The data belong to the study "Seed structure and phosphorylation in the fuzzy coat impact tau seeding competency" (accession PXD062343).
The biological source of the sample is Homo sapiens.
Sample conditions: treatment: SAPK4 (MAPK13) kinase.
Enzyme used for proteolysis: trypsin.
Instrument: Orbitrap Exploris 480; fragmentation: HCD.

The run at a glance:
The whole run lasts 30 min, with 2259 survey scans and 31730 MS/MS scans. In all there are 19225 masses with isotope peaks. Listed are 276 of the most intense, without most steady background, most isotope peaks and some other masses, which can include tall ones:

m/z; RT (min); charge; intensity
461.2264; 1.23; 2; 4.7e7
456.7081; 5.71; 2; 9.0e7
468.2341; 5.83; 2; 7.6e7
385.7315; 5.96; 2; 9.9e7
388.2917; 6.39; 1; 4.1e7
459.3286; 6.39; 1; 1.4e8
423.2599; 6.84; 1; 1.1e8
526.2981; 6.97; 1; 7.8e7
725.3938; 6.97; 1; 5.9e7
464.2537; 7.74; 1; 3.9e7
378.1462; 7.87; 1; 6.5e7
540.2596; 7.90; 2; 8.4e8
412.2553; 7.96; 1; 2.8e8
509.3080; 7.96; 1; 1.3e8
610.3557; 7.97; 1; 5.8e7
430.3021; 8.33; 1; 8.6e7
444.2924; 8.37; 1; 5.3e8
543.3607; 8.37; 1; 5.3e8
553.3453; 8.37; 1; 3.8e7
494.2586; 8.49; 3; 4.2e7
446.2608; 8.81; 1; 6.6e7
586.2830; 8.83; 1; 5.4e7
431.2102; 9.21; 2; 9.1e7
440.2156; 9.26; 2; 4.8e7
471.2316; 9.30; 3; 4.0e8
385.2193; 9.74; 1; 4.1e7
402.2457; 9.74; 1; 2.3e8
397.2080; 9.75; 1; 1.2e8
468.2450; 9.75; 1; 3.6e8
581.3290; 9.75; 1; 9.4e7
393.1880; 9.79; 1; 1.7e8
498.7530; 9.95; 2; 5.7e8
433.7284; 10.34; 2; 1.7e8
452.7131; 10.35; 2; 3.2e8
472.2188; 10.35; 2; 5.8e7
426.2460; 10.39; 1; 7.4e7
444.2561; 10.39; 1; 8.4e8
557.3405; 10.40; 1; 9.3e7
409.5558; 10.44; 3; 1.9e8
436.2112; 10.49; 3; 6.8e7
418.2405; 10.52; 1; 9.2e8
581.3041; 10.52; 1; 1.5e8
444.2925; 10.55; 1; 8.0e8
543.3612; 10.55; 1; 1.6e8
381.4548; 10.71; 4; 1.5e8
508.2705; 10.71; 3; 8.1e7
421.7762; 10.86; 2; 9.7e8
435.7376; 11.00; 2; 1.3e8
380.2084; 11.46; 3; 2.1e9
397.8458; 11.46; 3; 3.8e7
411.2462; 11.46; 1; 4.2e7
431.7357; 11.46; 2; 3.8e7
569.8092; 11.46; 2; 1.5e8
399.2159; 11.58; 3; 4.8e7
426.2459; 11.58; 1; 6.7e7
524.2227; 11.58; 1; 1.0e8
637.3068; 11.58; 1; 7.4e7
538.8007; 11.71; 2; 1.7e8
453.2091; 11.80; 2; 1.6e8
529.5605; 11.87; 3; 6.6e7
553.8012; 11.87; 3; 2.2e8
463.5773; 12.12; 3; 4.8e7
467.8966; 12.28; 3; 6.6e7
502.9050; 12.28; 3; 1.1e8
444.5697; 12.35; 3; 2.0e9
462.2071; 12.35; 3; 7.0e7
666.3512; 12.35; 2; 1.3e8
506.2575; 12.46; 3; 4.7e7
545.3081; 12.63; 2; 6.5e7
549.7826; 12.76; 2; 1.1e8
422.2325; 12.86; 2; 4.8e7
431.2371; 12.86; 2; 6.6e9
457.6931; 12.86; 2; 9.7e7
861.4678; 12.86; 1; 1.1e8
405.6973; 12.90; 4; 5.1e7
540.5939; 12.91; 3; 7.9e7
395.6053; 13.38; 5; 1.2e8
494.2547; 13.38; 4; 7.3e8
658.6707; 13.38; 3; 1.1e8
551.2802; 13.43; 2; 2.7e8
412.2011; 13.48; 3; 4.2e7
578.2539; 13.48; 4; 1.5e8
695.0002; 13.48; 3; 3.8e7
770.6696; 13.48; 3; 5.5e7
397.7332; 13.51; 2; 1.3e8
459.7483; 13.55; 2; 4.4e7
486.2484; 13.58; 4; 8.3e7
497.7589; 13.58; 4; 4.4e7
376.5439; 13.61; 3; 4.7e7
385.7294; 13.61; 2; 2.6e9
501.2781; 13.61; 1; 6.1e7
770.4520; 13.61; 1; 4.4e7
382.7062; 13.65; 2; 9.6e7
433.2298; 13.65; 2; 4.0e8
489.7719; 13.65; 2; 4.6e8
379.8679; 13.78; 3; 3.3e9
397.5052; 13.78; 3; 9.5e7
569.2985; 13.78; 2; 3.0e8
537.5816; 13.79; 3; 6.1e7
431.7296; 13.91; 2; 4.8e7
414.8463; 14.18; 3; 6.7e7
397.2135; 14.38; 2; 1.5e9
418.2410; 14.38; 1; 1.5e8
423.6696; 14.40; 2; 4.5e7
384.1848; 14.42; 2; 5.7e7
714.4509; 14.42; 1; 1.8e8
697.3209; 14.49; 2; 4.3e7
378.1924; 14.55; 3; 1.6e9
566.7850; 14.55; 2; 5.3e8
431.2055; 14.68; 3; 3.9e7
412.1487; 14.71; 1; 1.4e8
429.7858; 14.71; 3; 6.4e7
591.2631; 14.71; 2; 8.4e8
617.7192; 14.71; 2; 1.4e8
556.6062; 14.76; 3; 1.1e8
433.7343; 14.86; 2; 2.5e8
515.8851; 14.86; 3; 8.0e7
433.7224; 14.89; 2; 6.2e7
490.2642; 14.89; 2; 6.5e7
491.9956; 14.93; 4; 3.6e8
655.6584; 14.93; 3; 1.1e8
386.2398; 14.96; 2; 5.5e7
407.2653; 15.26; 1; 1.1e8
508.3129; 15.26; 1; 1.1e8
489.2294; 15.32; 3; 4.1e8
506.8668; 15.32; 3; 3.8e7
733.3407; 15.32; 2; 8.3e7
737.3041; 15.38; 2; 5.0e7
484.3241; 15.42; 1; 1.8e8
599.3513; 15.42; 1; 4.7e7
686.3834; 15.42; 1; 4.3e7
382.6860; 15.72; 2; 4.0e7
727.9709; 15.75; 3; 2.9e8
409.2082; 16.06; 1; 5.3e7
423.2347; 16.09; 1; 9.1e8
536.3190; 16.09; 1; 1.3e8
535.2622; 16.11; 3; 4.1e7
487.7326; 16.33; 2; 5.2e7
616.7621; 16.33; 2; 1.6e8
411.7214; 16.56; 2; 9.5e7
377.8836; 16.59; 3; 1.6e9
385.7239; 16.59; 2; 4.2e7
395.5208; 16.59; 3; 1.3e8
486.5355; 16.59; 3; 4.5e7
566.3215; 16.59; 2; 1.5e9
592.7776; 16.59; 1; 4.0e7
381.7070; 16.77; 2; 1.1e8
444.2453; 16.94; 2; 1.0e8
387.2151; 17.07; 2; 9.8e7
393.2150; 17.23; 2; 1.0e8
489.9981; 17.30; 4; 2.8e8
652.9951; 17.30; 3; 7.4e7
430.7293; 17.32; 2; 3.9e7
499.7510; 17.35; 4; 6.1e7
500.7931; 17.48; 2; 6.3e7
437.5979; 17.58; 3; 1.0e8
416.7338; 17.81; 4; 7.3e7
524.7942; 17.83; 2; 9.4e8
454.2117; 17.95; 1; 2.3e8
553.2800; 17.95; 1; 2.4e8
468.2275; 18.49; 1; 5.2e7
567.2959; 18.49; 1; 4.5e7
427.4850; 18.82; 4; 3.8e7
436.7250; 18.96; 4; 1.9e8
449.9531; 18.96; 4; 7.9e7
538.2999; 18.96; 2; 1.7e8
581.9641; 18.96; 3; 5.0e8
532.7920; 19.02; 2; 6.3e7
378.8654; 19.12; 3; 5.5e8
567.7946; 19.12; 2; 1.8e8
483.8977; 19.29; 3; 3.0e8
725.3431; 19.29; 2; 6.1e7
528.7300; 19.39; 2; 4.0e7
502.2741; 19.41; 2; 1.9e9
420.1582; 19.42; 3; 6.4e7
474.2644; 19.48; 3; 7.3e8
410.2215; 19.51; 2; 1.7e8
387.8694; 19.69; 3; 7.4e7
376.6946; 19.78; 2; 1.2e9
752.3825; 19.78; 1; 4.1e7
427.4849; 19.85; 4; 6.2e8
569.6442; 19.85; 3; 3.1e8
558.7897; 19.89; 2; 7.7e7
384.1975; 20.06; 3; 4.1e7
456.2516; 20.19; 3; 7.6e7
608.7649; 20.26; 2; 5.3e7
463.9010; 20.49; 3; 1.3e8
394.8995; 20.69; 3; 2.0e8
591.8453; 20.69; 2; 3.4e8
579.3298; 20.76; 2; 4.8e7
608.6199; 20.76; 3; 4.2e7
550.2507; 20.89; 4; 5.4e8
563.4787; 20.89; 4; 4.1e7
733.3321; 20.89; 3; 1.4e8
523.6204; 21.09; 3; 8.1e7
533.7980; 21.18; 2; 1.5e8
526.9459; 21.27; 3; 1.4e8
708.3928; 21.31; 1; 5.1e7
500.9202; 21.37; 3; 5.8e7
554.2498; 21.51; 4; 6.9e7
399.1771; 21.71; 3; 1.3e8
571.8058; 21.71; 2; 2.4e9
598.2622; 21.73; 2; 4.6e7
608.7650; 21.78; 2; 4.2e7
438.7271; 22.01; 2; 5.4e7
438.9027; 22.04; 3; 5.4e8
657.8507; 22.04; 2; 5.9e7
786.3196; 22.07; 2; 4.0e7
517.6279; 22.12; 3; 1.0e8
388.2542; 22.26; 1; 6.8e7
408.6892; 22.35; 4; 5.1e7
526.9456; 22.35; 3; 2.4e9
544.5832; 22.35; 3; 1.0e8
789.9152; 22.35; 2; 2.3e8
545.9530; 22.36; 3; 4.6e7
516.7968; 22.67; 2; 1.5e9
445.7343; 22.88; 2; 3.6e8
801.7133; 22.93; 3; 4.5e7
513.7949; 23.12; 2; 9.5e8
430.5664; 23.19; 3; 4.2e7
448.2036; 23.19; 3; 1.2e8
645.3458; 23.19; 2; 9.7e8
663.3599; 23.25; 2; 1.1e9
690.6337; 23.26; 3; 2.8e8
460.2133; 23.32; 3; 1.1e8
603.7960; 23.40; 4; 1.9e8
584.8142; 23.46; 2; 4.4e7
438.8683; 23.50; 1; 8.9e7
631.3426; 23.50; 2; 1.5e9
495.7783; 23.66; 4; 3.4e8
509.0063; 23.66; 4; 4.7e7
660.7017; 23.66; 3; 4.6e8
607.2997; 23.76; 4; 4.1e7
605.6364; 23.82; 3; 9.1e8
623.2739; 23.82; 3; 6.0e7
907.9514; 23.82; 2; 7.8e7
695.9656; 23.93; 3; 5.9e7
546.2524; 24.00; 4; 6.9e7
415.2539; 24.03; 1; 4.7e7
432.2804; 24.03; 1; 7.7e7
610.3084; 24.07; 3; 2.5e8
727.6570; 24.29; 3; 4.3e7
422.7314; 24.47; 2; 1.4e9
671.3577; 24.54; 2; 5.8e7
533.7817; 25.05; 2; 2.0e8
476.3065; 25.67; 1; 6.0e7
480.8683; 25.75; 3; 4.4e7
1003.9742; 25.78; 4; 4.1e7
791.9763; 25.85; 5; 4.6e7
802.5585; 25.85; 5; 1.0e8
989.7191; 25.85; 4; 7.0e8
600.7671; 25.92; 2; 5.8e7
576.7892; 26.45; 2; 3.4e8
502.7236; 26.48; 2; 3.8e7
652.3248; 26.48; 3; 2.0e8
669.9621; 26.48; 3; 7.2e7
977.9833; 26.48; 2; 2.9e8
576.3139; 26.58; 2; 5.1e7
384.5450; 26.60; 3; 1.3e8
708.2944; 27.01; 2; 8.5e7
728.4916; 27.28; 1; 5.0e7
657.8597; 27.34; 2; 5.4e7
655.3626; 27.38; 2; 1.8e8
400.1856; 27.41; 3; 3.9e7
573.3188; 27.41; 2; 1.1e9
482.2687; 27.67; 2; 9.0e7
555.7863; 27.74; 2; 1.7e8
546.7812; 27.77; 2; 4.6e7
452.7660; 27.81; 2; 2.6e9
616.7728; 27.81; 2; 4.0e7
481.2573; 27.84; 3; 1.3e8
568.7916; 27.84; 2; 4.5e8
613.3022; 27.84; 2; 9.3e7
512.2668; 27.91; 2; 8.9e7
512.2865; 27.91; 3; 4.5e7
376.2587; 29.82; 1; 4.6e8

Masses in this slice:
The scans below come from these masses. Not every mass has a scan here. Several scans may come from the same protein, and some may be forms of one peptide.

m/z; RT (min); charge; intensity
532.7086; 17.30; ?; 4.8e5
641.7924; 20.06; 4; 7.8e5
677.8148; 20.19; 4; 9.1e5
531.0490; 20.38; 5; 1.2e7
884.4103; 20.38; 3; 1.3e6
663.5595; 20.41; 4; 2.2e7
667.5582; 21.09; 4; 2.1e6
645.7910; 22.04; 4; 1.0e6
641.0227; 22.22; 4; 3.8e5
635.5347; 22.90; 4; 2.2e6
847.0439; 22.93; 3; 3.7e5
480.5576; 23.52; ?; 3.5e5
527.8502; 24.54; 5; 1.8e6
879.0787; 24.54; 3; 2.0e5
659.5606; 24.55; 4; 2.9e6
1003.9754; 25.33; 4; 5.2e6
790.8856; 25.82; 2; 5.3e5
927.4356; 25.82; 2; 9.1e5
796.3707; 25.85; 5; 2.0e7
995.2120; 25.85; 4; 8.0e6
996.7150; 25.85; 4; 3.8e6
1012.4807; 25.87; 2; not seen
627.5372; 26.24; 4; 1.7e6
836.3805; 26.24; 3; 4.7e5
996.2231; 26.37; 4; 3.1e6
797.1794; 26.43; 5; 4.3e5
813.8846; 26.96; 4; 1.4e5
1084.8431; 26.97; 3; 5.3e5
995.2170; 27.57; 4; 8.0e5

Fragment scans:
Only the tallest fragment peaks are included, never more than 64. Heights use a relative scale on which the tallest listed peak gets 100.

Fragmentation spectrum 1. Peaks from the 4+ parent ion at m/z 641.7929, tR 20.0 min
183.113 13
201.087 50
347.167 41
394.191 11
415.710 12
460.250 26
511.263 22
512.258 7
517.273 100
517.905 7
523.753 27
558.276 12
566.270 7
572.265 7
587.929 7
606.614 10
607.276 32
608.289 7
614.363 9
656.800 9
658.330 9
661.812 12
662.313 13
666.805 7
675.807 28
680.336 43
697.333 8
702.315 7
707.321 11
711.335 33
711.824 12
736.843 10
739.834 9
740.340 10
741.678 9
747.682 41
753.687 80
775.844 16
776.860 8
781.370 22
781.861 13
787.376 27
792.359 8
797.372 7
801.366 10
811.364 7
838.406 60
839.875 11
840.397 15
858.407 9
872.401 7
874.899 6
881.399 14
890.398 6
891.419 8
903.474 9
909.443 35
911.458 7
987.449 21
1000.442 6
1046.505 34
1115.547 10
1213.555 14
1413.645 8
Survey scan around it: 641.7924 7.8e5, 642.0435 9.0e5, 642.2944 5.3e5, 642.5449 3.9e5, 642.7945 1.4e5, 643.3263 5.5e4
Sequence: no confident match

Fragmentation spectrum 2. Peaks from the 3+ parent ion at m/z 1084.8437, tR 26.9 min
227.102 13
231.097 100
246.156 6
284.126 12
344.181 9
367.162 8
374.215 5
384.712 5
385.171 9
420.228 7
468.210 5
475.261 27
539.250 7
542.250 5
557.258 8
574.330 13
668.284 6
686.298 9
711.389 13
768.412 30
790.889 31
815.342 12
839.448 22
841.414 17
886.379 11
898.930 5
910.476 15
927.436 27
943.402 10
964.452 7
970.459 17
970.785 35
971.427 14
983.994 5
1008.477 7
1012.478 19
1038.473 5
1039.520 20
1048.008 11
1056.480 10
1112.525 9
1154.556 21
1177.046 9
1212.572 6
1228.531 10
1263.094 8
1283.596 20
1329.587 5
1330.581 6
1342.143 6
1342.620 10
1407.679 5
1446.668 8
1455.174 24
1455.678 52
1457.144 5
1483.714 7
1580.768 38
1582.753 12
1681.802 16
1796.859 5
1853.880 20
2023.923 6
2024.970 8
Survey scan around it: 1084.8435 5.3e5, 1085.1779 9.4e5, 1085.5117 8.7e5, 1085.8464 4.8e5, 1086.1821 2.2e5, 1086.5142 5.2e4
Sequence: TEIPEGTTAEEAGIGDTPSLEDEAAGHVTQAR
Posterior probability: 0.99
Other candidates: n/a
Ions assigned: 227.102 = int PE, 231.097 = b2, 246.156 = y2, 284.126 = int PEG, 344.181 = b3, 374.215 = y3, 384.712 = y7^2, 385.171 = int PEGT, 420.228 = y8^2, 475.261 = y4, 557.258 = int PEGTTA, 574.330 = y5, 711.389 = y6, 768.412 = y7, 790.889 = y15^2, 839.448 = y8, 841.414 = y16^2, 898.930 = y17^2, 910.476 = y9, 927.436 = y18^2, 970.459 = y29^3, 970.785 = y29^3+i, 1012.478 = y20^2, 1039.520 = y10, 1048.008 = y21^2, 1112.525 = y22^2, 1154.556 = y11, 1177.046 = y23^2, 1212.572 = y24^2, 1263.094 = y25^2, 1283.596 = y12, 1342.143 = y27^2, 1446.668 = y29-NH3^2, 1455.174 = y29^2, 1455.678 = y29^2+i, 1483.714 = y14, 1580.768 = y15, 1681.802 = y16, 1796.859 = y17, 1853.880 = y18

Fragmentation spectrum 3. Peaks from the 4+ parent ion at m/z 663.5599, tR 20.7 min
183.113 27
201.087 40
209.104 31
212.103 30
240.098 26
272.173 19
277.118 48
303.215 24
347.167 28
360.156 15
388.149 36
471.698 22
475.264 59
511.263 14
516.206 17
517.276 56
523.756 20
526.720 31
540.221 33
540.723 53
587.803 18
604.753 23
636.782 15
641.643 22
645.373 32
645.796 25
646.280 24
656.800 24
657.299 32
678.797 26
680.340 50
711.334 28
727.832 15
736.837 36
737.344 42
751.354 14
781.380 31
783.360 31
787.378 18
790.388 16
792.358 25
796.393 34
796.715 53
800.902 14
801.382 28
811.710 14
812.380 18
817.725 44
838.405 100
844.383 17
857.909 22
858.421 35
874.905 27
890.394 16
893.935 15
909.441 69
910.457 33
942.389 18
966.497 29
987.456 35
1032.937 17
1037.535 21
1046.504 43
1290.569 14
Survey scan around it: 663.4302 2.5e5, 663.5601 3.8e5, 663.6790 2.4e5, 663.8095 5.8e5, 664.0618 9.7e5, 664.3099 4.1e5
Sequence: AEPRQEFEVM[+15.9949]EDHAGTYGLGDRK
Posterior probability: 0.99
Other candidates: n/a
Ions assigned: 201.087 = b2, 303.215 = y2, 347.167 = b6-H2O^2, 475.264 = y4, 511.263 = int EPRQ, 587.803 = y11^2, 645.373 = y6, 711.334 = b6, 751.354 = y14-CH4SO^2, 783.360 = y14^2, 787.378 = int PRQEFE, 817.725 = y21^3, 858.421 = b7, 966.497 = y9, 987.456 = b8, 1037.535 = y10, 1290.569 = y22^2

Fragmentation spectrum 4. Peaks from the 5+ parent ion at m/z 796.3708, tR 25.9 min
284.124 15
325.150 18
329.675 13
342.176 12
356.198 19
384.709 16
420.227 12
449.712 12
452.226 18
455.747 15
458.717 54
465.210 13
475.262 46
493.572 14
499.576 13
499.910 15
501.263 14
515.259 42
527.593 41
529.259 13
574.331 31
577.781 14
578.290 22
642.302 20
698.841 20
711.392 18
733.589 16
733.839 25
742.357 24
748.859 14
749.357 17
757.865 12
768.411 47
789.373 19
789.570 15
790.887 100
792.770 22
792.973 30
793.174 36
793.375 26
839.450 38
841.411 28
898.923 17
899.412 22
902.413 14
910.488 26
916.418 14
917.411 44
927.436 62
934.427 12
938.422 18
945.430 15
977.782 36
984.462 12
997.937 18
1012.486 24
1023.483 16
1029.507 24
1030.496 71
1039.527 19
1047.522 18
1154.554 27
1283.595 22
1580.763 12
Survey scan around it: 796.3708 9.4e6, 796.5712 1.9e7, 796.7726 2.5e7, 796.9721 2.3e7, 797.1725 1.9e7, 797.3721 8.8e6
Compared with scan 2, this peptide measures about 725.31 Da heavier. Recurring here: scan 2's y11, y12, y15, y15^2, y16^2, y17^2, y18^2 and y20^2.
Sequence: QAAAQPHTEIPEGTTAEEAGIGDTPSLEDEAAGHVTQAR plus a sodium ion in place of a proton (+21.982 Da), site not determined
Posterior probability: 0.90
Other candidates: n/a
Ions assigned: 284.124 = int PEG, 325.150 = b4-NH3, 342.176 = b4, 356.198 = y6^2, 384.709 = y7^2, 420.227 = y8^2, 452.226 = b5-H2O, 455.747 = y9^2, 458.717 = b9-H2O^2, 465.210 = int PHTE, 475.262 = y4, 515.259 = b10-H2O^2, 527.593 = y15^3, 574.331 = y5, 577.781 = y11^2, 578.290 = int PHTEI, 642.302 = y12^2, 698.841 = y13^2, 711.392 = y6, 742.357 = y14^2, 757.865 = b15-H2O^2, 768.411 = y7, 790.887 = y15^2, 792.770 = p-H2O^5, 792.973 = p-NH3^5, 793.174 = p-NH3^5+i, 793.375 = p-NH3^5+2i, 839.450 = y8, 841.411 = y16^2, 898.923 = y17^2, 902.413 = y27^3, 910.488 = y9, 917.411 = b9-NH3, 927.436 = y18^2, 945.430 = y28^3, 977.782 = y29^3, 997.937 = b20-NH3^2, 1012.486 = y20^2, 1029.507 = b10-H2O, 1030.496 = b10-NH3, 1039.527 = y10, 1047.522 = b10, 1154.554 = y11, 1283.595 = y12, 1580.763 = y15

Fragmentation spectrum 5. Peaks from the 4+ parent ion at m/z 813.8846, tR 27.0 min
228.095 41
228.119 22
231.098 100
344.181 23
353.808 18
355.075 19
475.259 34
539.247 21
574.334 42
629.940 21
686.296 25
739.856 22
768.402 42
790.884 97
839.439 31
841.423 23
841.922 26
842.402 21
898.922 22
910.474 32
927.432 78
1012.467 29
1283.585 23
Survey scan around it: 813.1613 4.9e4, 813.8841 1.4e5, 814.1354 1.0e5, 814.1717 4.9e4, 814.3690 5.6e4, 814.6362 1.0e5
The same neutral mass as scan 2, at another charge and at about the same time. Shared peaks include scan 2's y8, y9, y12, y15^2, y16^2, y17^2, y18^2 and y20^2.
Sequence: TEIPEGTTAEEAGIGDTPSLEDEAAGHVTQAR
Posterior probability: 0.90
Other candidates: n/a
Ions assigned: 231.098 = b2, 344.181 = b3, 475.259 = y4, 574.334 = y5, 768.402 = y7, 790.884 = y15^2, 839.439 = y8, 841.423 = y16^2, 841.922 = y16^2+i, 842.402 = y25^3, 898.922 = y17^2, 910.474 = y9, 927.432 = y18^2, 1012.467 = y20^2, 1283.585 = y12

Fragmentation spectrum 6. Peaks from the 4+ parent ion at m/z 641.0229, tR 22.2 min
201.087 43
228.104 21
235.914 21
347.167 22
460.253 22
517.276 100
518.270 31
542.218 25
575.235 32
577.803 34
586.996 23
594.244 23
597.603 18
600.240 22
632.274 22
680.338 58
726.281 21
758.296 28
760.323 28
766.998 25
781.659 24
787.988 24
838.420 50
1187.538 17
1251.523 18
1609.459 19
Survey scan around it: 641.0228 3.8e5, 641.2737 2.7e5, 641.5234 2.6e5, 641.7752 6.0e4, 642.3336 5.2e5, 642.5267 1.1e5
Sequence: AEPRQEFEVM[+15.9949]EDHAGTYGLGDR, carrying a calcium ion in place of two protons (+37.947 Da) at an undetermined site
Posterior probability: 0.35
Other candidates: n/a
Ions assigned: 201.087 = b2, 347.167 = y3, 460.253 = y4, 517.276 = y5, 575.235 = b14^3, 594.244 = b15^3, 600.240 = y11^2, 680.338 = y6, 758.296 = b12^2, 838.420 = y8

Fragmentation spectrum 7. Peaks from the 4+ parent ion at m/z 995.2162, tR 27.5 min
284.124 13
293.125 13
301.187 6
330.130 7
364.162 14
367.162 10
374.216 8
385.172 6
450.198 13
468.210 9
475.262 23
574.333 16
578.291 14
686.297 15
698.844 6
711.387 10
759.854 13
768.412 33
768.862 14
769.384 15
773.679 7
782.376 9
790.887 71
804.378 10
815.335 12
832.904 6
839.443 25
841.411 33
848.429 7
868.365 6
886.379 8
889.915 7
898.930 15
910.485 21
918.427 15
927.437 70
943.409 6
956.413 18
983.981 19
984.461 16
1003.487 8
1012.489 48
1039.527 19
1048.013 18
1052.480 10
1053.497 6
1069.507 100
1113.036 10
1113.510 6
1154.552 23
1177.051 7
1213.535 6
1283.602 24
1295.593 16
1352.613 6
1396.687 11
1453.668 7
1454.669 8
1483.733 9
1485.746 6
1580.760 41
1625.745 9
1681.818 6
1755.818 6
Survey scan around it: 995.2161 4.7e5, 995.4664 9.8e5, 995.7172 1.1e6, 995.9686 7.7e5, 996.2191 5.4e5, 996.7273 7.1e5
Sequence: unidentified

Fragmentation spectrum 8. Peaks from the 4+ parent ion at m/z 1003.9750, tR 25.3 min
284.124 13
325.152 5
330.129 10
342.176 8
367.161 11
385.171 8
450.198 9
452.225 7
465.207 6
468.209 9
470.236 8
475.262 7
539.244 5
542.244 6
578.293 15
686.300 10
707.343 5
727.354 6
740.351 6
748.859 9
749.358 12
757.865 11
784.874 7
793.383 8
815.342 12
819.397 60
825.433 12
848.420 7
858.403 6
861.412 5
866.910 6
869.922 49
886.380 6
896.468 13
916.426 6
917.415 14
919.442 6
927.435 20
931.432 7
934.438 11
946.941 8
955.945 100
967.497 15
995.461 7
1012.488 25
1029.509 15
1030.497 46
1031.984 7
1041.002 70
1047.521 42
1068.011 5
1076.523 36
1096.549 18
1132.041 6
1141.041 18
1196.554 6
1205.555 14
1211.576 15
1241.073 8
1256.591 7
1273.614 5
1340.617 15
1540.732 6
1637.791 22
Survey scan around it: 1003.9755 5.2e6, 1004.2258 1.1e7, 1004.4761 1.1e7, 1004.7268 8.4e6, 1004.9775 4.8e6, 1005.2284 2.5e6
Against scan 4, this peptide measures about 35.05 Da heavier. Recurring here: scan 4's b4, b10 and y4.
Sequence: QAAAQPHTEIPEGTTAEEAGIGDTPSLEDEAAGH[+57.0215]VTQAR
Posterior probability: 0.70
Other candidates: n/a
Ions assigned: 284.124 = int PEG, 325.152 = b4-NH3, 330.129 = int AEE, 342.176 = b4, 385.171 = int PEGT, 452.225 = b5-H2O, 465.207 = int PHTE, 470.236 = b5, 475.262 = y4, 542.244 = int PSLED, 578.293 = int PHTEI, 707.343 = b14-H2O^2, 727.354 = y13^2, 757.865 = b15-H2O^2, 793.383 = b16-H2O^2, 819.397 = y15^2, 825.433 = y7, 858.403 = b17-NH3^2, 866.910 = b17^2, 869.922 = y16^2, 896.468 = y8, 916.426 = b9-H2O, 917.415 = b9-NH3, 927.435 = y17^2, 931.432 = b18^2, 934.438 = b9, 946.941 = y18-H2O^2, 955.945 = y18^2, 995.461 = b20^2, 1012.488 = y19^2, 1029.509 = b10-H2O, 1030.497 = b10-NH3, 1031.984 = y20-H2O^2, 1041.002 = y20^2, 1047.521 = b10, 1068.011 = y21-NH3^2, 1076.523 = y21^2, 1096.549 = y10, 1132.041 = y22-H2O^2, 1141.041 = y22^2, 1196.554 = y23-H2O^2, 1205.555 = y23^2, 1211.576 = y11, 1241.073 = y24^2, 1256.591 = b37^3, 1273.614 = b12, 1340.617 = y12, 1540.732 = y14, 1637.791 = y15

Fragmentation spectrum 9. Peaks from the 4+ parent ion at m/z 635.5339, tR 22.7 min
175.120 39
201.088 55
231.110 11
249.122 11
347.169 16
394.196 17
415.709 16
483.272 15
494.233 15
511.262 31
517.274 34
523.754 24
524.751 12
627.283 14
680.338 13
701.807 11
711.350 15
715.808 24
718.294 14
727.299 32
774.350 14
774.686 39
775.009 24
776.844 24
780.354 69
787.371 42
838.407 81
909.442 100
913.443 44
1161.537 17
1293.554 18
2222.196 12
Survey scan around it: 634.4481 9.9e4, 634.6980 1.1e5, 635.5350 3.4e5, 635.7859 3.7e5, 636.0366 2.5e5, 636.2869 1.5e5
Compared with scan 3, the neutral mass is about 112.10 Da lighter. The peaks in common include scan 3's b2 and b6. Shifted by that mass, divided by the ion's charge: scan 3's y14^2 to 727.299 (y13^2 here), y21^3 to 780.354 (y20^3 here).
Sequence: AEPRQEFEVM[+31.9898]EDHAGTYGLGDR
Posterior probability: 0.85
Other candidates: n/a
Ions assigned: 175.120 = y1, 201.088 = b2, 347.169 = y3, 494.233 = b8^2, 511.262 = int EPRQ, 517.274 = y5, 523.754 = y10^2, 680.338 = y6, 711.350 = b6, 718.294 = y13-H2O^2, 727.299 = y13^2, 776.844 = y14^2, 780.354 = y20^3, 787.371 = int PRQEFE, 838.407 = y8, 909.442 = y9, 1161.537 = y11

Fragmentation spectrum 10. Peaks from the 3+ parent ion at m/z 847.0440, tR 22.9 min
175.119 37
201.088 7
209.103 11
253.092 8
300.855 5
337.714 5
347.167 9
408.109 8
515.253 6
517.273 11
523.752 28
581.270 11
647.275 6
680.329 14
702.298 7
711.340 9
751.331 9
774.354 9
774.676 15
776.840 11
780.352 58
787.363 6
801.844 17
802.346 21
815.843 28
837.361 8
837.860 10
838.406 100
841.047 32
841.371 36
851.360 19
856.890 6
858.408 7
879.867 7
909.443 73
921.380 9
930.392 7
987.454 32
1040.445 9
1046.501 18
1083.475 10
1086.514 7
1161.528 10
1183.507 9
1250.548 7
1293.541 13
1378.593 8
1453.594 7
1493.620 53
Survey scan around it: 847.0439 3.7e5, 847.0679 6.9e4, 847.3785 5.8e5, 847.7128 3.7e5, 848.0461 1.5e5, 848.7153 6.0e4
Same neutral mass as scan 9, in a different charge state and at about the same time. The peaks in common include that scan's y5, y6, y8, y9, y10^2, y11, y14^2 and y20^3.
Sequence: AEPRQEFEVM[+31.9898]EDHAGTYGLGDR
Posterior probability: 0.85
Other candidates: n/a
Ions assigned: 175.119 = y1, 201.088 = b2, 209.103 = int HA, 253.092 = int DH, 347.167 = y3, 408.109 = int M[+31.9898]ED, 517.273 = y5, 523.752 = y10^2, 581.270 = y11^2, 680.329 = y6, 711.340 = b6, 776.840 = y14^2, 780.352 = y20^3, 815.843 = b13^2, 838.406 = y8, 841.047 = p-H2O^3, 841.371 = y15^2, 851.360 = b14^2, 858.408 = b7, 879.867 = b15^2, 909.443 = y9, 921.380 = b16-H2O^2, 930.392 = b16^2, 987.454 = b8, 1040.445 = b18^2, 1046.501 = y10, 1086.514 = b9, 1161.528 = y11, 1378.593 = b11, 1453.594 = y13, 1493.620 = b12

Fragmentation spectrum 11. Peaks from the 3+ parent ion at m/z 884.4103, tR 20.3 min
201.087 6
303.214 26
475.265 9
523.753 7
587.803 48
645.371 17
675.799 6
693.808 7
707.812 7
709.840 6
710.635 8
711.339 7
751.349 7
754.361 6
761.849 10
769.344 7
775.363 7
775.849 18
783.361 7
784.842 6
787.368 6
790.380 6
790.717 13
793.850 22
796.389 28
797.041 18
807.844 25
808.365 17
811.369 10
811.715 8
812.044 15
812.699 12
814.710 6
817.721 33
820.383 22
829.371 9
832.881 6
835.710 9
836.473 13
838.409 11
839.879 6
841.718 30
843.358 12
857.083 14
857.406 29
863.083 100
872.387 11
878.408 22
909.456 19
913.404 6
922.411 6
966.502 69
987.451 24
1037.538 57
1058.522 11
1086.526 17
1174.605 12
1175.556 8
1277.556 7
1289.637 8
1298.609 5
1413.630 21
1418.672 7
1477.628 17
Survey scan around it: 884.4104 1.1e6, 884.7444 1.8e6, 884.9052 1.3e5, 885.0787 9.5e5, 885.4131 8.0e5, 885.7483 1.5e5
Same neutral mass as scan 3, in a different charge state and at about the same time. Recurring here: that scan's y2, y4, y6, y9, y10, y11^2, y14^2 and y21^3.
Sequence: AEPRQEFEVM[+15.9949]EDHAGTYGLGDRK
Posterior probability: 0.99
Other candidates: n/a
Ions assigned: 201.087 = b2, 303.214 = y2, 475.265 = y4, 587.803 = y11^2, 645.371 = y6, 709.840 = y13^2, 711.339 = b6, 783.361 = y14^2, 807.844 = b13^2, 817.721 = y21^3, 832.881 = y15^2, 843.358 = b14^2, 863.083 = p-CH4SO^3, 878.408 = p-H2O^3, 913.404 = b16-H2O^2, 922.411 = b16^2, 966.502 = y9, 987.451 = b8, 1037.538 = y10, 1058.522 = a9, 1086.526 = b9, 1174.605 = y11, 1289.637 = y12, 1298.609 = b11-CH4SO, 1413.630 = b12-CH4SO, 1418.672 = y13, 1477.628 = b12

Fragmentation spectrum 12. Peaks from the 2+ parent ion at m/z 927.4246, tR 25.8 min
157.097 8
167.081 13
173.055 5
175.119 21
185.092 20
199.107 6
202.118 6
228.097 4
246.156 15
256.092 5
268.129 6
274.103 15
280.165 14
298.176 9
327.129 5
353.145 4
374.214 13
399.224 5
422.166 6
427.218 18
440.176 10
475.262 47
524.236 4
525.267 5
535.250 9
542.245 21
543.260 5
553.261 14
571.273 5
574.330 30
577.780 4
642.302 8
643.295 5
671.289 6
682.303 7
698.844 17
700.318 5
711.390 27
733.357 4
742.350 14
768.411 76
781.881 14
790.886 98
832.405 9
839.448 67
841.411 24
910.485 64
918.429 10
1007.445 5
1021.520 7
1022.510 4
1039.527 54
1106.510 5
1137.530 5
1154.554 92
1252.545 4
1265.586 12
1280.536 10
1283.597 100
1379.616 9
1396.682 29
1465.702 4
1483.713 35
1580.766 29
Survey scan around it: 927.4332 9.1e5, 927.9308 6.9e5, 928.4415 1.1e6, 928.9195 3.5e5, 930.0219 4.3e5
Relative to scan 2, this peptide measures about 1398.67 Da lighter. The peaks in common include that scan's y9, y10, y11, y12, y14, y15, y15^2 and y16^2.
Sequence: GDTPSLEDEAAGHVTQAR
Posterior probability: 0.90
Other candidates: n/a
Ions assigned: 157.097 = int PS-CO, 167.081 = int PS-H2O, 173.055 = b2, 175.119 = y1, 185.092 = int PS, 199.107 = int TP, 246.156 = y2, 256.092 = b3-H2O, 274.103 = b3, 280.165 = int PSL-H2O, 298.176 = int PSL, 353.145 = b4-H2O, 374.214 = y3, 399.224 = int TPSL, 427.218 = int PSLE, 440.176 = b5-H2O, 475.262 = y4, 542.245 = int PSLED, 553.261 = b6-H2O, 571.273 = b6, 574.330 = y5, 577.780 = y11^2, 642.302 = y12^2, 671.289 = int PSLEDE, 682.303 = b7-H2O, 698.844 = y13^2, 700.318 = b7, 711.390 = y6, 733.357 = y14-H2O^2, 768.411 = y7, 781.881 = y15-H2O^2, 790.886 = y15^2, 832.405 = y16-H2O^2, 839.448 = y8, 841.411 = y16^2, 910.485 = y9, 918.429 = p-H2O^2, 1021.520 = y10-H2O, 1022.510 = y10-NH3, 1039.527 = y10, 1137.530 = y11-NH3, 1154.554 = y11, 1252.545 = a13, 1265.586 = y12-H2O, 1280.536 = b13, 1283.597 = y12, 1379.616 = b14, 1396.682 = y13, 1465.702 = y14-H2O, 1483.713 = y14, 1580.766 = y15

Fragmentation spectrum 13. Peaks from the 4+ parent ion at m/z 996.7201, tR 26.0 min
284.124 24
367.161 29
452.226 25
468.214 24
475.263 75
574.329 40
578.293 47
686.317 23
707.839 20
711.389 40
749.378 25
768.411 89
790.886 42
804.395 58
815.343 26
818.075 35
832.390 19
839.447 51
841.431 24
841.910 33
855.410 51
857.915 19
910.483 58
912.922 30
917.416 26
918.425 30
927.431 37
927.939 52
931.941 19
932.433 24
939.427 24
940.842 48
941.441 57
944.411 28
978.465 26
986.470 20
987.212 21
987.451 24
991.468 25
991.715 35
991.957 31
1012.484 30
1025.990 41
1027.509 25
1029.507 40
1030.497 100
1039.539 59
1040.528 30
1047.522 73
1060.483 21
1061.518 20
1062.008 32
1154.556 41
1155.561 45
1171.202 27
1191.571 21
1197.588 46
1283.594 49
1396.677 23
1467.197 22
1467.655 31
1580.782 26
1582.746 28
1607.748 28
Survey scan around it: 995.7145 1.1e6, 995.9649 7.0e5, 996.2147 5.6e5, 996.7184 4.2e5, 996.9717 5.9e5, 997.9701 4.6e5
Sequence: QAAAQPHTEIPEGTTAEEAGIGDT[+27.9949]PSLEDEAAGHVTQAR
Posterior probability: 0.35
Other candidates: n/a
Ions assigned: 284.124 = int PEG, 452.226 = b5-H2O, 475.263 = y4, 574.329 = y5, 578.293 = int PHTEI, 707.839 = b14-NH3^2, 711.389 = y6, 768.411 = y7, 790.886 = y15^2, 839.447 = y8, 855.410 = y16^2, 857.915 = b17-H2O^2, 910.483 = y9, 912.922 = y17^2, 917.416 = b9-NH3, 918.425 = b9-NH3+i, 932.433 = y18-H2O^2, 941.441 = y18^2, 986.470 = b20-H2O^2, 1029.507 = b10-H2O, 1030.497 = b10-NH3, 1039.539 = y10, 1047.522 = b10, 1060.483 = y31^3, 1062.008 = y21^2, 1154.556 = y11, 1155.561 = y11+i, 1283.594 = y12, 1396.677 = y13, 1580.782 = y15

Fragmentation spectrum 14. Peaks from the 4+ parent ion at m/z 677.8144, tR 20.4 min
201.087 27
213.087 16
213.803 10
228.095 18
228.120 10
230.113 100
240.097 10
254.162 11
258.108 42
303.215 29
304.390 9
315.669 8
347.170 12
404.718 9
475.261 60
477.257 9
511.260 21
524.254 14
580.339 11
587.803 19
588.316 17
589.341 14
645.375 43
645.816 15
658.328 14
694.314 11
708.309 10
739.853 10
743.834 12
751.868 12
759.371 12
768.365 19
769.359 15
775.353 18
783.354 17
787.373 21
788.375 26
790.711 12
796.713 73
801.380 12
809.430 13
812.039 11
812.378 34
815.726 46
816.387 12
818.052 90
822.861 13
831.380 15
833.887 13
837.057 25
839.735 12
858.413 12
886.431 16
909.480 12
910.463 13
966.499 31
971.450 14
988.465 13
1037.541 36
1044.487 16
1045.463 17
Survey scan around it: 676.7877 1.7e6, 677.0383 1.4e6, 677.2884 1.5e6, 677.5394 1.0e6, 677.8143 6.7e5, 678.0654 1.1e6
Sequence: [+57.0215]-AEPRQEFEVM[+15.9949]EDHAGTYGLGDRK
Posterior probability: 0.35
Other candidates: AE[+57.0215]PRQEFEVM[+15.9949]EDHAGTYGLGDRK, probability 0.20; AEPRQEFE[+57.0215]VM[+15.9949]EDHAGTYGLGDRK, probability 0.10
The peaks do not settle the modification site.
Ions assigned under the best match: 230.113 = a2, 240.097 = b2-H2O, 258.108 = b2, 303.215 = y2, 404.718 = y7^2, 475.261 = y4, 511.260 = b4, 587.803 = y11^2, 645.375 = y6, 658.328 = int PRQEF, 768.365 = b6, 783.354 = y14^2, 787.373 = int PRQEFE, 909.480 = y8, 966.499 = y9, 1037.541 = y10, 1044.487 = b8

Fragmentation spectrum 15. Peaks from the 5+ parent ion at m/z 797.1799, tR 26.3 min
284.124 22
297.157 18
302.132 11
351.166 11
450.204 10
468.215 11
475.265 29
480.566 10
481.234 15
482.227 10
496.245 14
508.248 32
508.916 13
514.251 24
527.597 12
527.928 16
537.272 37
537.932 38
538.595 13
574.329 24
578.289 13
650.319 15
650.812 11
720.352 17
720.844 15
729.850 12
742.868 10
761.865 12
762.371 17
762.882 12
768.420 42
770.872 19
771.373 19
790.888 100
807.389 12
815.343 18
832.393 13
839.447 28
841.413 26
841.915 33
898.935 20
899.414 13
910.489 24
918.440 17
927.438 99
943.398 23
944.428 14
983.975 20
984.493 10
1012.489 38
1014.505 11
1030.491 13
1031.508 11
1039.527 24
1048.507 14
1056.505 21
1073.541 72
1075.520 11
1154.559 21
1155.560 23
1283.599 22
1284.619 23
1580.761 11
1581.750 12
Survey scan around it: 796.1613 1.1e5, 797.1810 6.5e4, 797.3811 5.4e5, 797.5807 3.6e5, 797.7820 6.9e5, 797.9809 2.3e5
Against scan 4, this peptide measures about 4.05 Da heavier. Shared peaks include scan 4's y12, y15, y15^2, y15^3, y16^2, y17^2, y18^2 and y20^2.
Sequence: [+26.0157]-QAAAQPHTEIPEGTTAEEAGIGDTPSLEDEAAGHVTQAR
Posterior probability: 0.75
Other candidates: n/a
Ions assigned: 284.124 = int PEG, 297.157 = b3, 351.166 = b4-NH3, 475.265 = y4, 496.245 = b5, 527.597 = y15^3, 527.928 = y15^3+i, 537.272 = b10^2, 574.329 = y5, 650.319 = b12^2, 720.352 = b14-H2O^2, 720.844 = b14-NH3^2, 768.420 = y7, 770.872 = b15-H2O^2, 771.373 = b15-NH3^2, 790.888 = y15^2, 832.393 = y16-H2O^2, 839.447 = y8, 841.413 = y16^2, 841.915 = y16^2+i, 898.935 = y17^2, 910.489 = y9, 918.440 = y18-H2O^2, 927.438 = y18^2, 944.428 = b18^2, 983.975 = y19^2, 1012.489 = y20^2, 1039.527 = y10, 1056.505 = b10-NH3, 1073.541 = b10, 1154.559 = y11, 1155.560 = y11+i, 1283.599 = y12, 1580.761 = y15

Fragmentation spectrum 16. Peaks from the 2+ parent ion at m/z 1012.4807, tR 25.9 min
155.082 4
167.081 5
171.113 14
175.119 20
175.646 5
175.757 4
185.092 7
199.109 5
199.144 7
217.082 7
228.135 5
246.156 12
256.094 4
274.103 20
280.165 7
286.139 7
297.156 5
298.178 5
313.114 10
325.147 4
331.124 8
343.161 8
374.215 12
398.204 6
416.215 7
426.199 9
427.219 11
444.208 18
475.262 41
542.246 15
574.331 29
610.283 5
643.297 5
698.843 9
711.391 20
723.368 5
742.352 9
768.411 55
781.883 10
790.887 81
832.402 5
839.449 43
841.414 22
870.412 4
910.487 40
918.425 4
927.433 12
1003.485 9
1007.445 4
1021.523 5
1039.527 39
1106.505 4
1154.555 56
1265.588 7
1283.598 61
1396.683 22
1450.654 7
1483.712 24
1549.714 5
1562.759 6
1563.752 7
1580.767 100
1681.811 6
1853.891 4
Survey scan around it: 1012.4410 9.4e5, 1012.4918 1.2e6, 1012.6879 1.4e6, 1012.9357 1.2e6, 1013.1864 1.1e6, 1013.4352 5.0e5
Relative to scan 12, this peptide measures about 170.11 Da heavier. Recurring here: that scan's y11, y12, y13, y13^2, y14, y15, y15^2 and y16^2. Shifted by that mass: scan 12's b2 to 343.161 (b4 here), b3 to 444.208 (b5 here), b13 to 1450.654 (b15 here), b14 to 1549.714 (b16 here).
Sequence: GIGDTPSLEDEAAGHVTQAR
Posterior probability: 0.90
Other candidates: n/a
Ions assigned: 167.081 = int PS-H2O, 171.113 = b2, 175.119 = y1, 185.092 = int PS, 199.109 = int TP, 217.082 = int DT, 228.135 = b3, 246.156 = y2, 256.094 = int GDT-H2O, 274.103 = int GDT, 280.165 = int PSL-H2O, 286.139 = int IGD, 298.178 = int PSL, 325.147 = b4-H2O, 343.161 = b4, 374.215 = y3, 416.215 = a5, 426.199 = b5-H2O, 427.219 = int PSLE, 444.208 = b5, 475.262 = y4, 542.246 = int PSLED, 574.331 = y5, 610.283 = b7-H2O, 698.843 = y13^2, 711.391 = y6, 723.368 = b8-H2O, 768.411 = y7, 781.883 = y15-H2O^2, 790.887 = y15^2, 832.402 = y16-H2O^2, 839.449 = y8, 841.414 = y16^2, 910.487 = y9, 918.425 = y18-H2O^2, 927.433 = y18^2, 1003.485 = p-H2O^2, 1021.523 = y10-H2O, 1039.527 = y10, 1154.555 = y11, 1265.588 = y12-H2O, 1283.598 = y12, 1396.683 = y13, 1450.654 = b15, 1483.712 = y14, 1549.714 = b16, 1562.759 = y15-H2O, 1563.752 = y15-NH3, 1580.767 = y15, 1681.811 = y16

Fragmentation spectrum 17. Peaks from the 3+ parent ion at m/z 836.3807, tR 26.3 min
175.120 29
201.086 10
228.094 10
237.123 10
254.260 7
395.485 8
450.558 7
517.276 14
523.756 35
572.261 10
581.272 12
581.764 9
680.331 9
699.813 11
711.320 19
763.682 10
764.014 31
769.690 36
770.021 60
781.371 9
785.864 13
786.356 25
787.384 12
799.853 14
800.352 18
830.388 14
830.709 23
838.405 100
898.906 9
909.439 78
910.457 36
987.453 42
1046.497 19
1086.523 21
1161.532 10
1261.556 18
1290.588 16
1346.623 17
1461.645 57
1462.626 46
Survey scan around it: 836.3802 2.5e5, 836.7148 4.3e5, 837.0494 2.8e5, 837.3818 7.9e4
Compared with scan 9, the neutral mass is about 31.99 Da lighter. The peaks in common include that scan's b2, y1, y5, y6, y8, y9, y10^2 and y11. Moved by the same mass, divided by the ion's charge: scan 9's y13^2 to 711.320, y20^3 to 769.690.
Sequence: AEPRQEFEVMEDHAGTYGLGDR
Posterior probability: 0.99
Other candidates: n/a
Ions assigned: 175.120 = y1, 201.086 = b2, 517.276 = y5, 523.756 = y10^2, 572.261 = y11-H2O^2, 581.272 = y11^2, 680.331 = y6, 711.320 = y13^2, 769.690 = y20^3, 770.021 = y20^3+i, 781.371 = y7, 799.853 = b13^2, 800.352 = b13^2+i, 830.388 = p-H2O^3, 830.709 = p-NH3^3, 838.405 = y8, 898.906 = y16^2, 909.439 = y9, 987.453 = b8, 1046.497 = y10, 1086.523 = b9, 1161.532 = y11, 1290.588 = y12, 1346.623 = b11, 1461.645 = b12

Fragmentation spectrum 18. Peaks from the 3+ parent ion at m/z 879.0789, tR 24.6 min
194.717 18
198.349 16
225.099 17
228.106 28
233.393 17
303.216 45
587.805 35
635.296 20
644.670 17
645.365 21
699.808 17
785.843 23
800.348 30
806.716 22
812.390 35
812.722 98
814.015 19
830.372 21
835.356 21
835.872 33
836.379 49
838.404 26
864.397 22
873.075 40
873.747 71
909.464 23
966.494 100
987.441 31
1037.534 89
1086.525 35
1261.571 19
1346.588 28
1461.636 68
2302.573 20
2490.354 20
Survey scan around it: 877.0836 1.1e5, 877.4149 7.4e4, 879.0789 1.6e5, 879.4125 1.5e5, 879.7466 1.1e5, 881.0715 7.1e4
Against scan 11, the neutral mass is about 15.99 Da lighter. Shared peaks include scan 11's b8, b9, y2, y6, y9, y10 and y11^2. Shifted by that mass, divided by the ion's charge: scan 11's b12 to 1461.636, b14^2 to 835.356.
Sequence: AEPRQEFEVMEDHAGTYGLGDRK
Posterior probability: 0.90
Other candidates: n/a
Ions assigned: 303.216 = y2, 587.805 = y11^2, 645.365 = y6, 835.356 = b14^2, 873.075 = p-H2O^3, 909.464 = y8, 966.494 = y9, 987.441 = b8, 1037.534 = y10, 1086.525 = b9, 1346.588 = b11, 1461.636 = b12

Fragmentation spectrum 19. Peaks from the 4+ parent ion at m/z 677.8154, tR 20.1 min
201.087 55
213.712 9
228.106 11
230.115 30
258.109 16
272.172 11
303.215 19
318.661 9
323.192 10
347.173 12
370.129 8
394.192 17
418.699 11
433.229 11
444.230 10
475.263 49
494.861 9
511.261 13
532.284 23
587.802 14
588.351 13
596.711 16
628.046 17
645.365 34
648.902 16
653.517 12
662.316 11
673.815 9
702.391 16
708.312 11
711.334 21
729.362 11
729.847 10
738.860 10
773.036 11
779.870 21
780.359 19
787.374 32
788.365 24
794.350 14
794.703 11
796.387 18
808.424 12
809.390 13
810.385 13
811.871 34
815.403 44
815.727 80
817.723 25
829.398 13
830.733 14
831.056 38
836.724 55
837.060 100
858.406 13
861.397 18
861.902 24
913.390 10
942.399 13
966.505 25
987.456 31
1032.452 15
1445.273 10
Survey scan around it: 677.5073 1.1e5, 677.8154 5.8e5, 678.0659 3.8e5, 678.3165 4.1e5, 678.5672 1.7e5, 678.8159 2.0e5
Compared with scan 3, this peptide measures about 57.02 Da heavier. The peaks in common include that scan's b6, b7, b8, y2, y4, y6, y9 and y11^2. Shifted by that mass, divided by the ion's charge: scan 3's y14^2 to 811.871, y21^3 to 836.724.
Sequence: AEPRQEFEVM[+15.9949]ED[+57.0215]HAGTYGLGDRK
Posterior probability: 0.55
Other candidates: AEPRQEFEVM[+15.9949]E[+57.0215]DHAGTYGLGDRK, probability 0.15
The peaks do not settle the modification site.
Ions assigned under the best match: 201.087 = b2, 230.115 = int AGT, 303.215 = y2, 323.192 = y6^2, 347.173 = b6-H2O^2, 475.263 = y4, 511.261 = int EPRQ, 587.802 = y11^2, 588.351 = y5, 645.365 = y6, 673.815 = y12^2, 711.334 = b6, 729.847 = y13-NH3^2, 779.870 = y14-CH4SO^2, 787.374 = int PRQEFE, 808.424 = y7, 811.871 = y14^2, 829.398 = y15-CH4SO^2, 836.724 = y21^3, 837.060 = y21^3+i, 858.406 = b7, 861.397 = y15^2, 861.902 = y15^2+i, 942.399 = b16-NH3^2, 966.505 = y9, 987.456 = b8, 1032.452 = b17^2

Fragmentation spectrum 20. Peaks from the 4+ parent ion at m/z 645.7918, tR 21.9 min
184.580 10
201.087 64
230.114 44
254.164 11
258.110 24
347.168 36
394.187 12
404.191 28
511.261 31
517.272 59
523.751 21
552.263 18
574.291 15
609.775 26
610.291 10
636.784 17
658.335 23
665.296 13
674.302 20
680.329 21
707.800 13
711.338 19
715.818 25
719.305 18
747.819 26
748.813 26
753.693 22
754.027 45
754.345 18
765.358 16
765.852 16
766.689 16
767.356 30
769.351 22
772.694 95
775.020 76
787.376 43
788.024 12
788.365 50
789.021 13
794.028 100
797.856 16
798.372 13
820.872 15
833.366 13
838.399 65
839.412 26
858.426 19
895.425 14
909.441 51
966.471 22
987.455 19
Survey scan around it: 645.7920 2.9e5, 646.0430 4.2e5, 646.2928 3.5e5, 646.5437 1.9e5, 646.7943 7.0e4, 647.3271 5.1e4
Sequence: AEPRQEFEVM[+15.9949]EDH[+57.0215]AGTYGLGDR
Posterior probability: 0.35
Other candidates: AEPRQEFEVM[+15.9949]ED[+57.0215]HAGTYGLGDR, probability 0.25; AEPRQEFEVM[+15.9949]E[+57.0215]DHAGTYGLGDR, probability 0.05
The peaks do not settle the modification site.
Ions assigned under the best match: 201.087 = b2, 230.114 = int AGT, 347.168 = y3, 511.261 = int EPRQ, 517.272 = y5, 552.263 = y10^2, 609.775 = y11^2, 665.296 = y12-H2O^2, 674.302 = y12^2, 680.329 = y6, 711.338 = b6, 715.818 = y13-CH4SO^2, 747.819 = y13^2, 787.376 = int PRQEFE, 794.028 = y20^3, 838.399 = y8, 858.426 = b7, 909.441 = y9, 987.455 = b8

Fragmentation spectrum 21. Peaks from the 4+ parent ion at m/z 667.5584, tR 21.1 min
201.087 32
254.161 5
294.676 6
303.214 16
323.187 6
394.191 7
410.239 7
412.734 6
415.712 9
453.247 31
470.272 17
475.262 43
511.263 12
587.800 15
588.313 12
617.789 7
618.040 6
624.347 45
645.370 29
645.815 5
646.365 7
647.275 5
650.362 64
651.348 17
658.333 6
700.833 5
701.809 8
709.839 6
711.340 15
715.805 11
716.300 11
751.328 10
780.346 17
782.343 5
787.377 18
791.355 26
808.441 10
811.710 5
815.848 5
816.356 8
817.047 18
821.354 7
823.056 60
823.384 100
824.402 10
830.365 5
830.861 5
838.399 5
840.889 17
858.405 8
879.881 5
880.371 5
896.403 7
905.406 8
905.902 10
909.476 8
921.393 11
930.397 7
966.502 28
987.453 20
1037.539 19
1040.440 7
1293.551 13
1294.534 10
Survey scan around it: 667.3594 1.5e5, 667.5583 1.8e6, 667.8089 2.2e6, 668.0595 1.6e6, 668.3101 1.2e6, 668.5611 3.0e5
Compared with scan 18, this peptide measures about 31.99 Da heavier. Recurring here: that scan's b8, y2, y6, y8, y9, y10 and y11^2.
Sequence: AEPRQEFEVM[+31.9898]EDHAGTYGLGDRK
Posterior probability: 0.90
Other candidates: n/a
Ions assigned: 201.087 = b2, 254.161 = int PR, 294.676 = y5^2, 303.214 = y2, 323.187 = y6^2, 475.262 = y4, 511.263 = int EPRQ, 587.800 = y11^2, 645.370 = y6, 658.333 = int PRQEF, 700.833 = y13-H2O^2, 709.839 = y13^2, 711.340 = b6, 782.343 = y14-H2O^2, 787.377 = int PRQEFE, 791.355 = y14^2, 808.441 = y7, 815.848 = b13^2, 816.356 = b13^2+i, 823.056 = y21^3, 823.384 = y21^3+i, 840.889 = y15^2, 858.405 = b7, 879.881 = b15^2, 896.403 = y16-H2O^2, 905.406 = y16^2, 905.902 = y16^2+i, 909.476 = y8, 921.393 = b16-H2O^2, 930.397 = b16^2, 966.502 = y9, 987.453 = b8, 1037.539 = y10, 1040.440 = b18^2

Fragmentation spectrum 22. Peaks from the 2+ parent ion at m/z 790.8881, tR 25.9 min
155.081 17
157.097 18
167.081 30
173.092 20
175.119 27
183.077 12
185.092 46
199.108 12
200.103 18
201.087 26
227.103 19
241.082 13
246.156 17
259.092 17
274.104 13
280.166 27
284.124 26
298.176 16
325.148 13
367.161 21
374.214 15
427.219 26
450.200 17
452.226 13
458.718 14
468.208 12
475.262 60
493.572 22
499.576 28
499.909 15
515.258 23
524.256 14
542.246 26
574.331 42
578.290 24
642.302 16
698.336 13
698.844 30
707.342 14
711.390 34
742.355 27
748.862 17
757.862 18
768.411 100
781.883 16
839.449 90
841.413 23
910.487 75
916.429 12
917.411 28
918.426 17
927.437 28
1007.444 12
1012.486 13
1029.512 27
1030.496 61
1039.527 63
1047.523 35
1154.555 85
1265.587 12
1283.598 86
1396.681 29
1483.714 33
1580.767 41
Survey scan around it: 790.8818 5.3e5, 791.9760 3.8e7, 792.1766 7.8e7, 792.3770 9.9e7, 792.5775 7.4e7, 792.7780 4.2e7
Compared with scan 12, the neutral mass is about 273.07 Da lighter. The two peak together, so the shorter may have broken off the longer in the ion source. The peaks in common include that scan's y9, y10, y11, y12, y12^2, y13, y13^2 and y14. Moved by the same mass: that scan's b13 to 1007.444 (b10 here).
Sequence: PSLEDEAAGHVTQAR
Posterior probability: 0.99
Other candidates: n/a
Ions assigned: 157.097 = a2, 167.081 = b2-H2O, 173.092 = int EA-CO, 175.119 = y1, 183.077 = int EA-H2O, 185.092 = b2, 200.103 = int QA, 201.087 = int EA, 246.156 = y2, 280.166 = b3-H2O, 298.176 = b3, 374.214 = y3, 427.219 = b4, 475.262 = y4, 542.246 = b5, 574.331 = y5, 642.302 = y12^2, 698.844 = y13^2, 711.390 = y6, 742.355 = y14^2, 768.411 = y7, 781.883 = p-H2O^2, 839.449 = y8, 910.487 = y9, 1007.444 = b10, 1039.527 = y10, 1154.555 = y11, 1265.587 = y12-H2O, 1283.598 = y12, 1396.681 = y13, 1483.714 = y14, 1580.767 = p

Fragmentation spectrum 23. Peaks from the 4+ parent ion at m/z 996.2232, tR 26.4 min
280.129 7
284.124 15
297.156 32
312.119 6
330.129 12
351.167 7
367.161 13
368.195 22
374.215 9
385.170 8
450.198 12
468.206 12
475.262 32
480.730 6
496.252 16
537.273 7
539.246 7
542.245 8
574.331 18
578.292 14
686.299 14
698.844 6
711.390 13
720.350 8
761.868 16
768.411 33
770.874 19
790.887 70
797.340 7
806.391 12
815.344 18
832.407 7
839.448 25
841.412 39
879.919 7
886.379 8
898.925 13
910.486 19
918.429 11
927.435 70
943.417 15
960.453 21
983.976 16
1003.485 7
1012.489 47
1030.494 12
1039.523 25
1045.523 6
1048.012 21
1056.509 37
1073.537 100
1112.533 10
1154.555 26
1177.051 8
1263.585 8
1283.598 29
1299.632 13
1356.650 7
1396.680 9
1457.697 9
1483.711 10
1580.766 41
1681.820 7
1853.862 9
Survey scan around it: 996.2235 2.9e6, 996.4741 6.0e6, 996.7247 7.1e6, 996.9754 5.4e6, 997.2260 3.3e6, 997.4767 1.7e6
Against scan 4, the neutral mass is about 4.05 Da heavier. Recurring here: that scan's y12, y13^2, y15, y15^2, y16^2, y17^2, y18^2 and y20^2.
Sequence: [+26.0157]-QAAAQPHTEIPEGTTAEEAGIGDTPSLEDEAAGHVTQAR
Posterior probability: 0.85
Other candidates: n/a
Ions assigned: 280.129 = b3-NH3, 284.124 = int PEG, 297.156 = b3, 312.119 = int AEE-H2O, 330.129 = int AEE, 351.167 = b4-NH3, 368.195 = b4, 374.215 = y3, 385.170 = int PEGT, 475.262 = y4, 480.730 = b9^2, 496.252 = b5, 537.273 = b10^2, 542.245 = int PSLED, 574.331 = y5, 578.292 = int PHTEI, 698.844 = y13^2, 711.390 = y6, 720.350 = b14-H2O^2, 768.411 = y7, 770.874 = b15-H2O^2, 790.887 = y15^2, 806.391 = b16-H2O^2, 832.407 = y16-H2O^2, 839.448 = y8, 841.412 = y16^2, 879.919 = b17^2, 898.925 = y17^2, 910.486 = y9, 918.429 = y18-H2O^2, 927.435 = y18^2, 960.453 = b9, 983.976 = y19^2, 1003.485 = y20-H2O^2, 1012.489 = y20^2, 1039.523 = y10, 1048.012 = y21^2, 1056.509 = b10-NH3, 1073.537 = b10, 1112.533 = y22^2, 1154.555 = y11, 1177.051 = y23^2, 1283.598 = y12, 1299.632 = b12, 1356.650 = b13, 1396.680 = y13, 1457.697 = b14, 1483.711 = y14, 1580.766 = y15, 1681.820 = y16, 1853.862 = y18

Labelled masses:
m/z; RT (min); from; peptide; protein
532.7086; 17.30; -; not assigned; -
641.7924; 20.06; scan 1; not assigned; -
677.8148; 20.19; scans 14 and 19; AEPRQEFEVM[+15.9949]ED[+57.0215]HAGTYGLGDRK (uncertain); MAPT, if the peptide is right
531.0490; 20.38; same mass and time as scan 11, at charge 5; AEPRQEFEVM[+15.9949]EDHAGTYGLGDRK; MAPT
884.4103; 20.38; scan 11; AEPRQEFEVM[+15.9949]EDHAGTYGLGDRK; MAPT
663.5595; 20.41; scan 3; AEPRQEFEVM[+15.9949]EDHAGTYGLGDRK; MAPT
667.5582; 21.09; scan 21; AEPRQEFEVM[+31.9898]EDHAGTYGLGDRK; MAPT
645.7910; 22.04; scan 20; AEPRQEFEVM[+15.9949]EDH[+57.0215]AGTYGLGDR (only a guess); MAPT, if the peptide is right
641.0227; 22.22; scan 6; AEPRQEFEVM[+15.9949]EDHAGTYGLGDR, carrying a calcium ion in place of two protons (+37.947 Da) at an undetermined site (only a guess); MAPT, if the peptide is right
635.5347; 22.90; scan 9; AEPRQEFEVM[+31.9898]EDHAGTYGLGDR; MAPT
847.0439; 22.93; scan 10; AEPRQEFEVM[+31.9898]EDHAGTYGLGDR; MAPT
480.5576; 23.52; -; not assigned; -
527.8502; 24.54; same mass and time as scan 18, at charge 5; AEPRQEFEVMEDHAGTYGLGDRK; MAPT
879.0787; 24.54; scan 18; AEPRQEFEVMEDHAGTYGLGDRK; MAPT
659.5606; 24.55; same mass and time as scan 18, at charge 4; AEPRQEFEVMEDHAGTYGLGDRK; MAPT
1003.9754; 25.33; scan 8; QAAAQPHTEIPEGTTAEEAGIGDTPSLEDEAAGH[+57.0215]VTQAR (uncertain); a variant or close relative of MAPT, if the peptide is right
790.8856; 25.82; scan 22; PSLEDEAAGHVTQAR; a variant or close relative of MAPT
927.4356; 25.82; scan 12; GDTPSLEDEAAGHVTQAR; a variant or close relative of MAPT
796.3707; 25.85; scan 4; QAAAQPHTEIPEGTTAEEAGIGDTPSLEDEAAGHVTQAR with a sodium ion in place of a proton (+21.982 Da); the site is not settled; a variant or close relative of MAPT
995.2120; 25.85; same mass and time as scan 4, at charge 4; QAAAQPHTEIPEGTTAEEAGIGDTPSLEDEAAGHVTQAR + a sodium ion in place of a proton (+21.982 Da) (site open); a variant or close relative of MAPT
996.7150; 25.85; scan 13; QAAAQPHTEIPEGTTAEEAGIGDT[+27.9949]PSLEDEAAGHVTQAR (only a guess); a variant or close relative of MAPT, if the peptide is right
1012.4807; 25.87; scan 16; GIGDTPSLEDEAAGHVTQAR; a variant or close relative of MAPT
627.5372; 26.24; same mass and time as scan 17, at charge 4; AEPRQEFEVMEDHAGTYGLGDR; MAPT
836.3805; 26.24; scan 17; AEPRQEFEVMEDHAGTYGLGDR; MAPT
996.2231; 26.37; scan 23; [+26.0157]-QAAAQPHTEIPEGTTAEEAGIGDTPSLEDEAAGHVTQAR; a variant or close relative of MAPT
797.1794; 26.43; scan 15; [+26.0157]-QAAAQPHTEIPEGTTAEEAGIGDTPSLEDEAAGHVTQAR (uncertain); a variant or close relative of MAPT, if the peptide is right
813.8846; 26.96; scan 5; TEIPEGTTAEEAGIGDTPSLEDEAAGHVTQAR; a variant or close relative of MAPT
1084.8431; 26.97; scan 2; TEIPEGTTAEEAGIGDTPSLEDEAAGHVTQAR; a variant or close relative of MAPT
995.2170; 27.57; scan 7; not assigned; -

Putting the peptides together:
- Scans 2, 3, 4, 5, 9, 10, 11, 12, 16, 17, 18, 21, 22 and 23: 7 peptides of Microtubule-associated protein tau (MAPT, P10636) or of its close relatives. Scans 6, 8, 13, 14, 15, 19 and 20 may belong here too.